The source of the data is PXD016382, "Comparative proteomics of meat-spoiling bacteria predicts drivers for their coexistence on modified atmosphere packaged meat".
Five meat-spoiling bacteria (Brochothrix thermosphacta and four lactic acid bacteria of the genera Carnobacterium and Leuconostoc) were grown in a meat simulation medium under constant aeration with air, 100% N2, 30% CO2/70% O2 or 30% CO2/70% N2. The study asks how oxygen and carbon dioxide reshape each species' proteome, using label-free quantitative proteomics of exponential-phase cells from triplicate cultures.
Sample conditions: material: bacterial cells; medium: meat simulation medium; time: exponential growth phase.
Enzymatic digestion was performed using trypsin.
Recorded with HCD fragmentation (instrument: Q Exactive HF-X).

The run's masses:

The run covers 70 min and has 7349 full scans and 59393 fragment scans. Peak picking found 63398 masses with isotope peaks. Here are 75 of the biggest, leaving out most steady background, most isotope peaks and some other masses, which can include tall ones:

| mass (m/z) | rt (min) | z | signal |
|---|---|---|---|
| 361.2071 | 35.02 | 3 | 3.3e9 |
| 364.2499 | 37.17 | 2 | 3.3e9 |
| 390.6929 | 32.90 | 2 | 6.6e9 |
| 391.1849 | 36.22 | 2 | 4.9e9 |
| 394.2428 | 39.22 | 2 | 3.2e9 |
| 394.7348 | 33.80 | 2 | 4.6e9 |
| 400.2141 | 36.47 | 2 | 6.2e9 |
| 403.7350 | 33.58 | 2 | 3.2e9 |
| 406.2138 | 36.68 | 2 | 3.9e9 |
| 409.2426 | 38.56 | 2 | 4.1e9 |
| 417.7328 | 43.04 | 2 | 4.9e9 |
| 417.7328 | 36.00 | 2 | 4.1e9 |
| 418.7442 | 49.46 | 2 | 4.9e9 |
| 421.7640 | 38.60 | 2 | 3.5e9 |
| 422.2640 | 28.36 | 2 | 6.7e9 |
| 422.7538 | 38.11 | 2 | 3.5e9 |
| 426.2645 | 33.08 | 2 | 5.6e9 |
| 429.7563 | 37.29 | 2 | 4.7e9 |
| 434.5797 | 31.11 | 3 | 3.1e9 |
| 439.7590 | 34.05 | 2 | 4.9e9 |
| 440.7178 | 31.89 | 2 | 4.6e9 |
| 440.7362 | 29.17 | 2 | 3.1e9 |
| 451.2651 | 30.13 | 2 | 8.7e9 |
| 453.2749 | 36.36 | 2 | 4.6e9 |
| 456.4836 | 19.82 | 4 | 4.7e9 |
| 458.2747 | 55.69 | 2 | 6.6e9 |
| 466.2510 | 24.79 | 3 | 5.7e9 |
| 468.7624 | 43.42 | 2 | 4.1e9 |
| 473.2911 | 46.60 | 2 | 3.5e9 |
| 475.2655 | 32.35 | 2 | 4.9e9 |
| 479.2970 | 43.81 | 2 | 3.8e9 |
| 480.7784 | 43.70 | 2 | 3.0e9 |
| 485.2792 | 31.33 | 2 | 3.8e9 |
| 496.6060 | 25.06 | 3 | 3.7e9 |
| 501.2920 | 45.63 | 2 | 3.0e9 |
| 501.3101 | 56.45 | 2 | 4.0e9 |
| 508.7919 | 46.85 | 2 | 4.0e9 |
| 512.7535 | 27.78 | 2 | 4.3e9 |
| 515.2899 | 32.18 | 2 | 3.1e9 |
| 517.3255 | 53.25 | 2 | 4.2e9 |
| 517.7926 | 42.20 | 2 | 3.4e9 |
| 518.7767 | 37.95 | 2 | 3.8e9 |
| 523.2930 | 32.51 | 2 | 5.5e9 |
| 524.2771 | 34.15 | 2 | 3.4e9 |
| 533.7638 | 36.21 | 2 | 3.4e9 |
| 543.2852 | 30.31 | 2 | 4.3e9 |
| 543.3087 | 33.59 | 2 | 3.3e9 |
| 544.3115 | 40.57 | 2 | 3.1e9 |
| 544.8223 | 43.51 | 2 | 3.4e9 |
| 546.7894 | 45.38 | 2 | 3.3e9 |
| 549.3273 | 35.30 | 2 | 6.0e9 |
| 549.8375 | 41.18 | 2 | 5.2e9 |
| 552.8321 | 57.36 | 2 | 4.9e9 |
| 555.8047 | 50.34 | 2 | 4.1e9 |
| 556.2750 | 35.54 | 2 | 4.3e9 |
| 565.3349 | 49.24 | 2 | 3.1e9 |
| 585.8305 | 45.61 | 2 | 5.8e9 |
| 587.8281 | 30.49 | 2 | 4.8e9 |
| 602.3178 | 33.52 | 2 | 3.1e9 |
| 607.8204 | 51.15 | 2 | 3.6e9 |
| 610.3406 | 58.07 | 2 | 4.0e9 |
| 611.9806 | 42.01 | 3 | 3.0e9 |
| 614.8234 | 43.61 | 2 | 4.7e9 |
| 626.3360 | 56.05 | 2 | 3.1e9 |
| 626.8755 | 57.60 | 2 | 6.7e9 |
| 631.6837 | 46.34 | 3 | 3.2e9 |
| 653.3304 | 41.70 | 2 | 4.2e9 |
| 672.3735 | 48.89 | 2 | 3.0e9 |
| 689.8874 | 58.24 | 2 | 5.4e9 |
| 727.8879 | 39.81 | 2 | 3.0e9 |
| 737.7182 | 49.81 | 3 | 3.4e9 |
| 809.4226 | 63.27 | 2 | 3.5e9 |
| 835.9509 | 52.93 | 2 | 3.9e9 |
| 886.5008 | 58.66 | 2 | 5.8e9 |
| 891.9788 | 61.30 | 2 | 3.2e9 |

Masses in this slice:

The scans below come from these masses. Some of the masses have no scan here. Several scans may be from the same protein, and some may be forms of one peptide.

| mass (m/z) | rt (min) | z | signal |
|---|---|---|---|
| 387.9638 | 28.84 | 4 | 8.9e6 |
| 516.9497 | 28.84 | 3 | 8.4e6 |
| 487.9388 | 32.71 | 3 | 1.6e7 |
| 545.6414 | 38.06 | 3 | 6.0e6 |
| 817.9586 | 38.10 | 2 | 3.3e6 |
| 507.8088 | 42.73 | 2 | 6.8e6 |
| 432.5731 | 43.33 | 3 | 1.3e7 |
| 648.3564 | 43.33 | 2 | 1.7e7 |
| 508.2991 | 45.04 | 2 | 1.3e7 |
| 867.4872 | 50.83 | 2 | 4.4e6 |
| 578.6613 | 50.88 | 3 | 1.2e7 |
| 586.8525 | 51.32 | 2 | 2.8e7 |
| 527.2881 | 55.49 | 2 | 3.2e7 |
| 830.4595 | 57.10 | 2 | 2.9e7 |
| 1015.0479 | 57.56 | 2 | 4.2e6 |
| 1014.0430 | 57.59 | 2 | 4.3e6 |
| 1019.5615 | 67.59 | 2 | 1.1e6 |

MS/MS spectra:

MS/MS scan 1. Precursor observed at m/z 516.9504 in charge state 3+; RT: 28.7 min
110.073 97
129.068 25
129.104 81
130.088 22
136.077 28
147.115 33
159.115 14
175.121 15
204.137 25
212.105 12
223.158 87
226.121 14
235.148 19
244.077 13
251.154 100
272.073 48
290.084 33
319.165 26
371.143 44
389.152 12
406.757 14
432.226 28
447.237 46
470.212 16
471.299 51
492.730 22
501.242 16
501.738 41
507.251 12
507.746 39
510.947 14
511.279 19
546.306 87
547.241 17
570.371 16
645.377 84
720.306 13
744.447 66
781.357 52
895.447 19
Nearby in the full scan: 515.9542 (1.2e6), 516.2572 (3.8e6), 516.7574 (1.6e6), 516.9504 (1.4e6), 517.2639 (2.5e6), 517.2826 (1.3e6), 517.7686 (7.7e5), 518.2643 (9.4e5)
Putative IDs:
- QINHEDNKVPNLK	90%
Annotated peaks: 147.115 y1; 471.299 y4; 570.371 y5; 406.757 y7^2; 130.088 y1-NH3; 720.306 b6-NH3; 510.947 precursor-H2O^3; 110.073 imm. H; 511.279 precursor-H2O^3+i

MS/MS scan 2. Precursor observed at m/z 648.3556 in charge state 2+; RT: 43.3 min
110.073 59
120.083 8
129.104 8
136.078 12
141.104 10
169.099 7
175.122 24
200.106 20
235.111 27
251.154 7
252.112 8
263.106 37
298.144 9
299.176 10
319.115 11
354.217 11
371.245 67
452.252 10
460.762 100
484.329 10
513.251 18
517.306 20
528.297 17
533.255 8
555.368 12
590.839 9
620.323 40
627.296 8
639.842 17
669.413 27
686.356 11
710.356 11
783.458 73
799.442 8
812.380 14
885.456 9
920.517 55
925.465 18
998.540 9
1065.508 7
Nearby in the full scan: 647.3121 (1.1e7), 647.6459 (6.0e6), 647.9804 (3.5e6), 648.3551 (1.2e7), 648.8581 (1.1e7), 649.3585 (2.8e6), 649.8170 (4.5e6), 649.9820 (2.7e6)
Putative IDs:
- DFIHNNAIPVR	99%
Annotated peaks: 175.122 y1; 371.245 y3; 484.329 y4; 555.368 y5; 669.413 y6; 783.458 y7; 920.517 y8; 460.762 y8^2; 517.306 y9^2; 590.839 y10^2; 263.106 b2; 513.251 b4; 627.296 b5; 812.380 b7; 925.465 b8; 354.217 y3-NH3; 452.252 y8-NH3^2; 235.111 a2; 639.842 precursor-NH3^2; 251.154 internal-IH; 252.112 internal-HN; 110.073 imm. H; 120.083 imm. F
Probably co-isolated: AQVIEIDPANAR, charge 2, m/z 648.86; its peaks: 200.106 b2; 299.176 b3; 528.297 y5; 885.456 y8; 998.540 y9

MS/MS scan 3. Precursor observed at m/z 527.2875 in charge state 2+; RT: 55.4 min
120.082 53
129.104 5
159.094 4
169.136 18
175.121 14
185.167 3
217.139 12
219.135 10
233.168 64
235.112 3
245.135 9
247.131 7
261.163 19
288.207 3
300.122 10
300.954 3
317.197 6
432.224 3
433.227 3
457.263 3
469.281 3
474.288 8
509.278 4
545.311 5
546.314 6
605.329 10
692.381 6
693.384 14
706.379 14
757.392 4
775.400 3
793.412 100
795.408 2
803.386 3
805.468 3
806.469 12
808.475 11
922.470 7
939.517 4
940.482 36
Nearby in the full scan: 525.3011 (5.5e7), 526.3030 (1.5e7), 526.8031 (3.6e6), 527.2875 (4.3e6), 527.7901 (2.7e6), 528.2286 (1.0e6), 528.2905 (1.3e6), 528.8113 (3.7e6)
Putative IDs:
- IFSTMWLR	99%
Annotated peaks: 175.121 y1; 288.207 y2; 474.288 y3; 605.329 y4; 706.379 y5; 793.412 y6; 940.482 y7; 261.163 b2; 457.263 y3-NH3; 775.400 y6-H2O; 922.470 y7-H2O; 233.168 a2; 235.112 internal-FS; 120.082 imm. F; 159.094 imm. W

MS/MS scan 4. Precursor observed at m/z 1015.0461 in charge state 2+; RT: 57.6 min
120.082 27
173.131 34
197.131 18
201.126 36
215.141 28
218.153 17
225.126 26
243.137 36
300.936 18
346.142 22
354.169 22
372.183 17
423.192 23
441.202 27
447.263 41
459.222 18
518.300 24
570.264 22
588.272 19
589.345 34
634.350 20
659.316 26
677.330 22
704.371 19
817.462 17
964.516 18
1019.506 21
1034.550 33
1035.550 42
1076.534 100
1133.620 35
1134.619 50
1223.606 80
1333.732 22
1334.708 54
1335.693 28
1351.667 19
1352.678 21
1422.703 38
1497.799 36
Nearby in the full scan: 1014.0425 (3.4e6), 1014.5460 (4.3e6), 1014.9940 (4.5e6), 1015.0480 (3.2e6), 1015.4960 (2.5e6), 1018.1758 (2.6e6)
Putative IDs:
- TVTTQYSIVAESITGSLEK picked at isotope +2	80%
Annotated peaks: 634.350 y6; 1034.550 y10; 1133.620 y11; 1333.732 y13; 201.126 b2; 677.330 b6-NH3; 173.131 a2; 1035.550 y10+i; 1134.619 y11+i

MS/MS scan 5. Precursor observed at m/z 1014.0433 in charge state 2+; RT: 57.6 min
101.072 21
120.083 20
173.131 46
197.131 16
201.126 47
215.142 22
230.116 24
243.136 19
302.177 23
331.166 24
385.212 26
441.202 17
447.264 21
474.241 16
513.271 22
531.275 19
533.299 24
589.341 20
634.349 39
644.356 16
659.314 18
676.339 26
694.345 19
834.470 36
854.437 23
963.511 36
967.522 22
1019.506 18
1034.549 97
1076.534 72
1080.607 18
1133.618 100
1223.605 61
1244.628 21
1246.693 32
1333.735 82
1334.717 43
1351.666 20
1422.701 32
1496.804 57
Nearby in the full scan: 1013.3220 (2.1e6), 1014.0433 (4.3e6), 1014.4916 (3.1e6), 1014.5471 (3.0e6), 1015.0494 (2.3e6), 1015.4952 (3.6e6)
Putative IDs:
- TVTTQYSIVAESITGSLEK	99%
Annotated peaks: 533.299 y5; 634.349 y6; 834.470 y8; 963.511 y9; 1034.549 y10; 1133.618 y11; 1246.693 y12; 1333.735 y13; 1496.804 y14; 201.126 b2; 302.177 b3; 694.345 b6; 385.212 b4-H2O; 513.271 b5-H2O; 676.339 b6-H2O; 173.131 a2; 197.131 internal-IT-H2O; 215.142 internal-IT; 230.116 internal-TQ; 331.166 internal-TTQ; 101.072 imm. Q
Probably co-isolated: ELESFAQFGSDLDAATQAK, charge 2, m/z 1014.49; its peaks: 243.136 b2; 447.264 y4; 589.341 y6; 1019.506 y10; 1076.534 y11; 1223.605 y12; 1351.666 y13; 1422.701 y14

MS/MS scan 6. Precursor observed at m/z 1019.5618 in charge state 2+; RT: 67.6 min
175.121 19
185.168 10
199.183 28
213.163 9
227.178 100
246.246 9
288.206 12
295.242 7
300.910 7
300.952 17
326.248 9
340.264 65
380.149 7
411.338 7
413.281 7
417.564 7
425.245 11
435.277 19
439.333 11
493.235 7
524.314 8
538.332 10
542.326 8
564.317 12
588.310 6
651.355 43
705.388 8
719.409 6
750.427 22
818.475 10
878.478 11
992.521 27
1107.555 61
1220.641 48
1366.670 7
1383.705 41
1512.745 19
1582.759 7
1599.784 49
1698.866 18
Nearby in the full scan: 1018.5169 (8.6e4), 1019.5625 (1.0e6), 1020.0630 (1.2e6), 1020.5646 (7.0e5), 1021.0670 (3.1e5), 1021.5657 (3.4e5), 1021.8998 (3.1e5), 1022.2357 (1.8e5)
Putative IDs:
- LLIVSEYLDNQVSEFLR	99%
Annotated peaks: 175.121 y1; 288.206 y2; 435.277 y3; 564.317 y4; 651.355 y5; 750.427 y6; 878.478 y7; 992.521 y8; 1107.555 y9; 1220.641 y10; 1383.705 y11; 1512.745 y12; 1599.784 y13; 1698.866 y14; 227.178 b2; 340.264 b3; 439.333 b4; 818.475 b7; 1366.670 y11-NH3; 1582.759 y13-NH3; 199.183 a2; 411.338 a4; 185.168 internal-IV-CO; 213.163 internal-IV; 326.248 internal-LIV; 380.149 internal-SEY; 413.281 internal-LIVS; 493.235 internal-SEYL

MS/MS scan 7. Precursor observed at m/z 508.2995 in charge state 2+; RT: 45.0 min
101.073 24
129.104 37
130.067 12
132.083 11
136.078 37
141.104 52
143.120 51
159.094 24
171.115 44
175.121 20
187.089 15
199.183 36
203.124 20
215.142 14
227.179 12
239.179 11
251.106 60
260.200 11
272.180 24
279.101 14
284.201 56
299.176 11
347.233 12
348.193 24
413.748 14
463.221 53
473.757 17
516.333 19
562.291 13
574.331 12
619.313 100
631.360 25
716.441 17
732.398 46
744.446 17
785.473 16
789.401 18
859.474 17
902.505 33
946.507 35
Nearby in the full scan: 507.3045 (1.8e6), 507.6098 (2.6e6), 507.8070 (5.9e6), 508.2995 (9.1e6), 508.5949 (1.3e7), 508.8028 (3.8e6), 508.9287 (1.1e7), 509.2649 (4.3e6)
Putative IDs:
- IGLIGVN[Deamidated]GSGK	98%
Annotated peaks: 348.193 y4; 463.221 y5; 562.291 y6; 619.313 y7; 732.398 y8; 902.505 y10; 171.115 b2; 284.201 b3; 129.104 y1-H2O; 143.120 a2

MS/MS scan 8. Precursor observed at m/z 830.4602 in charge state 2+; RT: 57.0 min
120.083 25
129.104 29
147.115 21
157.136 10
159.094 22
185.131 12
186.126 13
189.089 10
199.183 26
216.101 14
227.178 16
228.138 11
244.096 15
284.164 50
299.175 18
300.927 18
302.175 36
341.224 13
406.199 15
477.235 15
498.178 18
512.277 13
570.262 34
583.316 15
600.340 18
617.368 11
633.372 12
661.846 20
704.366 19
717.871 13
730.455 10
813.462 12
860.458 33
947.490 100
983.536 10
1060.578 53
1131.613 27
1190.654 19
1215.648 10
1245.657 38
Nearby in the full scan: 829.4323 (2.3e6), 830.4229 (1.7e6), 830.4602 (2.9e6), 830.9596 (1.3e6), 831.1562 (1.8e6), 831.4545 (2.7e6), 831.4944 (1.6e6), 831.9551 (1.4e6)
Putative IDs:
- TSLLNAISGVNLADSGK	99%
Annotated peaks: 147.115 y1; 406.199 y4; 477.235 y5; 704.366 y7; 860.458 y9; 947.490 y10; 1060.578 y11; 1131.613 y12; 1245.657 y13; 189.089 b2; 302.175 b3; 600.340 b6; 129.104 y1-H2O; 186.126 y2-H2O; 284.164 b3-H2O; 512.277 b5-NH3; 583.316 b6-NH3; 157.136 internal-AI-CO; 185.131 internal-AI; 199.183 internal-LL-CO; 227.178 internal-LL; 228.138 internal-LN; 299.175 internal-LNA; 341.224 internal-LLN

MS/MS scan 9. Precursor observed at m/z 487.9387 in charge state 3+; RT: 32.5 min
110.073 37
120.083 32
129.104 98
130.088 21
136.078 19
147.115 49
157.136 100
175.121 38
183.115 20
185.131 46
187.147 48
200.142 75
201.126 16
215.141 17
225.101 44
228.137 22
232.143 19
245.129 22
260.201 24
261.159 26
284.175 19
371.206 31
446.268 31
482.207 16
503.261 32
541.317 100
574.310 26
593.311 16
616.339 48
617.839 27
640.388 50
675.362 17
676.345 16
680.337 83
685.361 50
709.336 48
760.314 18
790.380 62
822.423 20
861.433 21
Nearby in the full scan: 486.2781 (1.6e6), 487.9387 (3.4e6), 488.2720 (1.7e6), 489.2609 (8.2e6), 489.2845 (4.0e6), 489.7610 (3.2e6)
Putative IDs:
- NLSHQEIVGLSHK	99%
Annotated peaks: 147.115 y1; 284.175 y2; 371.206 y3; 541.317 y5; 640.388 y6; 617.839 y11^2; 228.137 b2; 709.336 b6; 822.423 b7; 129.104 y1-H2O; 130.088 y1-NH3; 200.142 a2; 482.207 internal-SHQE; 110.073 imm. H

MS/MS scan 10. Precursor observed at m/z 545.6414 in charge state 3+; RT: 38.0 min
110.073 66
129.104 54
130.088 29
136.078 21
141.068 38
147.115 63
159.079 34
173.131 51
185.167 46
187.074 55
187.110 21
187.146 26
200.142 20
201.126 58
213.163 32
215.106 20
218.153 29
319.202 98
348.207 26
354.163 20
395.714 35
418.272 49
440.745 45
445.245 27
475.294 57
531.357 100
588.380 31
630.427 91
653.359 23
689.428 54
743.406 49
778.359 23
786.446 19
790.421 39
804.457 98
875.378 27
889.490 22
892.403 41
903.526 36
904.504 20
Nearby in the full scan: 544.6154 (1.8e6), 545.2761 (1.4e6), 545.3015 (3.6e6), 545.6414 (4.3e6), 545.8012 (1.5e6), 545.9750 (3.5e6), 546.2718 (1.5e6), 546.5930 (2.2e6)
Putative IDs:
- QSHPEQANIVIVTAK	99%
Annotated peaks: 147.115 y1; 218.153 y2; 319.202 y3; 418.272 y4; 531.357 y5; 630.427 y6; 354.163 b6^2; 778.359 b7; 892.403 b8; 129.104 y1-H2O; 130.088 y1-NH3; 200.142 y2-H2O; 201.126 y2-NH3; 875.378 b8-NH3; 185.167 internal-IV-CO; 213.163 internal-IV; 110.073 imm. H

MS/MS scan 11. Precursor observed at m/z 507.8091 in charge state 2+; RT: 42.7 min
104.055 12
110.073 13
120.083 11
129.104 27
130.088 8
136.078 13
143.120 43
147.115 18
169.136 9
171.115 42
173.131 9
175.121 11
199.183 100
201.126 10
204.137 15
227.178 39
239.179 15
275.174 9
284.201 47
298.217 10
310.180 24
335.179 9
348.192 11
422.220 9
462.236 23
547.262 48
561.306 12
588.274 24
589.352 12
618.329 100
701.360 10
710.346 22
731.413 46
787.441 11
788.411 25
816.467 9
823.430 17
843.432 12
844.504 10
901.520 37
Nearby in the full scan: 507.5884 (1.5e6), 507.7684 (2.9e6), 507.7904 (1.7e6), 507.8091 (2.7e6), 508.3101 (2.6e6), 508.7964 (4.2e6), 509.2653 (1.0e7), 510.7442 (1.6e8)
Relative to scan 7, the neutral mass is about 0.98 Da lighter. Shared peaks include that scan's b2, b3 and y4. Moved by the same mass: that scan's y5 to 462.236, y6 to 561.306, y7 to 618.329, y8 to 731.413, y10 to 901.520.
Putative IDs:
- IGLIGVNGSGK	98%
Annotated peaks: 147.115 y1; 204.137 y2; 348.192 y4; 462.236 y5; 561.306 y6; 618.329 y7; 731.413 y8; 844.504 y9; 901.520 y10; 171.115 b2; 284.201 b3; 129.104 y1-H2O; 130.088 y1-NH3; 143.120 a2; 199.183 internal-LI-CO; 227.178 internal-LI

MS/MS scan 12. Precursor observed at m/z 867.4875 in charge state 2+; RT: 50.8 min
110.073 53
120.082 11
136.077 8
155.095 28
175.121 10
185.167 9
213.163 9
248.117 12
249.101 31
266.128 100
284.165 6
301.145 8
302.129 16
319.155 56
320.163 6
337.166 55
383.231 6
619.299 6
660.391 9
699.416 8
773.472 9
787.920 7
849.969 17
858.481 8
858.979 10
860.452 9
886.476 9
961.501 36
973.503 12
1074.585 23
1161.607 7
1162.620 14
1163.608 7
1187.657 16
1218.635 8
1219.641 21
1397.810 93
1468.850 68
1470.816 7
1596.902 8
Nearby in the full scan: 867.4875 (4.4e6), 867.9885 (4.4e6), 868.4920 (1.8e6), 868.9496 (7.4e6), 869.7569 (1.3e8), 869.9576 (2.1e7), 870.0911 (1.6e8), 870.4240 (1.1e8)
Putative IDs:
- HQAPLLITQLNAMQR	99%
Annotated peaks: 175.121 y1; 619.299 y5; 860.452 y7; 961.501 y8; 1074.585 y9; 1397.810 y12; 699.416 y12^2; 1468.850 y13; 1596.902 y14; 266.128 b2; 337.166 b3; 660.391 b6; 773.472 b7; 248.117 b2-H2O; 249.101 b2-NH3; 319.155 b3-H2O; 858.481 precursor-H2O^2; 858.979 precursor-NH3^2; 110.073 imm. H

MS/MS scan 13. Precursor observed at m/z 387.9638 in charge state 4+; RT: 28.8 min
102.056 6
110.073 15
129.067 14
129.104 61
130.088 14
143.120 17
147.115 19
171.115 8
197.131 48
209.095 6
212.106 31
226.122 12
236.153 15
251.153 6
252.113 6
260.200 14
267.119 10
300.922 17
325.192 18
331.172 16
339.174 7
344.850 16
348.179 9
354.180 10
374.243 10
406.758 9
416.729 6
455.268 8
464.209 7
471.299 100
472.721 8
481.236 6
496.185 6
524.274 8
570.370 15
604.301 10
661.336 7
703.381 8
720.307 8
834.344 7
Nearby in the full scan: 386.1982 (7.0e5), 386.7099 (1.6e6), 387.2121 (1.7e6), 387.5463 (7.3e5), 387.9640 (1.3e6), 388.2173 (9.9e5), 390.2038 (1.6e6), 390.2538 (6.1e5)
The same neutral mass as scan 1, at another charge and at about the same time. Recurring here: scan 1's y1, y4, y5 and y7^2.
Putative IDs:
- QINHEDNKVPNLK	99%
Annotated peaks: 147.115 y1; 260.200 y2; 374.243 y3; 471.299 y4; 236.153 y4^2; 570.370 y5; 406.758 y7^2; 129.104 y1-H2O; 130.088 y1-NH3; 455.268 y8-H2O^2; 339.174 b3-NH3; 720.307 b6-NH3; 834.344 b7-NH3; 481.236 b8-H2O^2; 325.192 internal-PNL; 496.185 internal-NHED; 102.056 imm. E; 110.073 imm. H

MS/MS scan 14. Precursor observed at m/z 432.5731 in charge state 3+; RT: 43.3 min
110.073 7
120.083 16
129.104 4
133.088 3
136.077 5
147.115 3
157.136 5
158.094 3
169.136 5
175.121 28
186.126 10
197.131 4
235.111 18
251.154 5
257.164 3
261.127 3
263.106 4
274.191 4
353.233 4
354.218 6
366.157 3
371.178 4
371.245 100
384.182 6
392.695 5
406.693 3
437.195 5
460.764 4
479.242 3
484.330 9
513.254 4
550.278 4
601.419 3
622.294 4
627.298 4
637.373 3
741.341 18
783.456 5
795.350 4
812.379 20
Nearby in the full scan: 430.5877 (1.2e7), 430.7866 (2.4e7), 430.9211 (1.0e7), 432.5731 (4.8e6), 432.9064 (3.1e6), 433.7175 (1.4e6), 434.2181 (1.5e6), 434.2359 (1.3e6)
Same neutral mass as scan 2, in a different charge state and at about the same time. Recurring here: scan 2's b4, b5, b7, y1, y3, y4, y7 and y8^2.
Putative IDs:
- DFIHNNAIPVR	99%
Annotated peaks: 175.121 y1; 274.191 y2; 371.245 y3; 186.126 y3^2; 484.330 y4; 783.456 y7; 460.764 y8^2; 263.106 b2; 513.254 b4; 627.298 b5; 741.341 b6; 371.178 b6^2; 812.379 b7; 406.693 b7^2; 158.094 y1-NH3; 257.164 y2-NH3; 353.233 y3-H2O; 354.218 y3-NH3; 795.350 b7-NH3; 235.111 a2; 169.136 internal-PV-CO; 197.131 internal-PV; 251.154 internal-IH; 366.157 internal-HNN; 437.195 internal-HNNA; 479.242 internal-IHNN; 110.073 imm. H; 120.083 imm. F

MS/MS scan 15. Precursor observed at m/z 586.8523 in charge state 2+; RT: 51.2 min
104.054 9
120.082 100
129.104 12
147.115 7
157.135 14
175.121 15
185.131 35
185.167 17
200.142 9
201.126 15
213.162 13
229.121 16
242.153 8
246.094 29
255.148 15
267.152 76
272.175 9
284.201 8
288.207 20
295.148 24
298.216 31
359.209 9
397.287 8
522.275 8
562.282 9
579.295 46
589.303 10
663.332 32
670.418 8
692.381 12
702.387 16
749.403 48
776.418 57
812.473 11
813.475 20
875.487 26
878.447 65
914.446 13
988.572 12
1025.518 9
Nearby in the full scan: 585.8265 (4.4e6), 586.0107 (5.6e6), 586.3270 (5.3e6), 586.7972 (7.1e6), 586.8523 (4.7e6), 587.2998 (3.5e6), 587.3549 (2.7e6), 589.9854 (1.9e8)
Putative IDs:
- LALVLTQMQR	99%
Annotated peaks: 175.121 y1; 562.282 y4; 663.332 y5; 776.418 y6; 875.487 y7; 988.572 y8; 185.131 b2; 298.216 b3; 397.287 b4; 157.135 a2; 284.201 internal-ALV; 104.054 imm. M
Probably co-isolated: FFEGLGYSPR, charge 2, m/z 586.80; its peaks: 272.175 y2; 295.148 b2; 359.209 y3; 522.275 y4; 579.295 y5; 692.381 y6; 749.403 y7; 878.447 y8; 1025.518 y9

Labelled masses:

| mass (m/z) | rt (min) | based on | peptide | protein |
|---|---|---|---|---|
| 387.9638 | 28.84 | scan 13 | QINHEDNKVPNLK | DNA polymerase III polC-type (A0A9Q3SY34) |
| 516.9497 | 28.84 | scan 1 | QINHEDNKVPNLK | DNA polymerase III polC-type (A0A9Q3SY34) |
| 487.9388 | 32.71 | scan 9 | NLSHQEIVGLSHK | DNA polymerase III polC-type (A0A9Q3SY34) |
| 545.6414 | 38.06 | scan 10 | QSHPEQANIVIVTAK | DNA polymerase III polC-type (A0A9Q3SY34) |
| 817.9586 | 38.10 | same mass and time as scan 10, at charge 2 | QSHPEQANIVIVTAK | DNA polymerase III polC-type (A0A9Q3SY34) |
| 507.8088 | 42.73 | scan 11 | IGLIGVNGSGK | COG0488: ATPase components of ABC transporters with duplicated ATPase domains (A0ABM9V0R3) |
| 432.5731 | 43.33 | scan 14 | DFIHNNAIPVR | DNA polymerase III polC-type (A0A9Q3SY34) |
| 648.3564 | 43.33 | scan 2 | DFIHNNAIPVR | DNA polymerase III polC-type (A0A9Q3SY34) |
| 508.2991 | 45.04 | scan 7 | IGLIGVN[Deamidated]GSGK | COG0488: ATPase components of ABC transporters with duplicated ATPase domains (A0ABM9V0R3) |
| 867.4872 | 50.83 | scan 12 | HQAPLLITQLNAMQR | DNA polymerase III polC-type (A0A9Q3SY34) |
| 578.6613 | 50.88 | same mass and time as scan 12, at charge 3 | HQAPLLITQLNAMQR | DNA polymerase III polC-type (A0A9Q3SY34) |
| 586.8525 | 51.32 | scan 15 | LALVLTQMQR | DNA polymerase III polC-type (A0A9Q3SY34) |
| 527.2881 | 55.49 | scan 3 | IFSTMWLR | DNA polymerase III polC-type (A0A9Q3SY34) |
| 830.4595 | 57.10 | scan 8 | TSLLNAISGVNLADSGK | COG0488: ATPase components of ABC transporters with duplicated ATPase domains (A0ABM9V0R3) |
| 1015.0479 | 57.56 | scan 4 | TVTTQYSIVAESITGSLEK picked at isotope +2 (uncertain) | DNA polymerase III polC-type (A0A9Q3SY34), if the peptide is right |
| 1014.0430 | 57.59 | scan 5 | TVTTQYSIVAESITGSLEK | DNA polymerase III polC-type (A0A9Q3SY34) |
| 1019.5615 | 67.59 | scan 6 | LLIVSEYLDNQVSEFLR | DNA polymerase III polC-type (A0A9Q3SY34) |

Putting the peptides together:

- Scans 1, 2, 3, 5, 6, 9, 10, 12, 13, 14 and 15: 9 peptides of DNA polymerase III polC-type (KIJ12_08020, A0A9Q3SY34). These scans cover residues 474-486, 504-516, 600-616, 627-637, 681-699, 703-725 and 747-771 of its 801 residues. Scan 4 may belong here too.
- Scans 7, 8 and 11: 2 peptides of COG0488: ATPase components of ABC transporters with duplicated ATPase domains (C122C_0627, A0ABM9V0R3). These scans cover residues 32-59 of its 626 residues.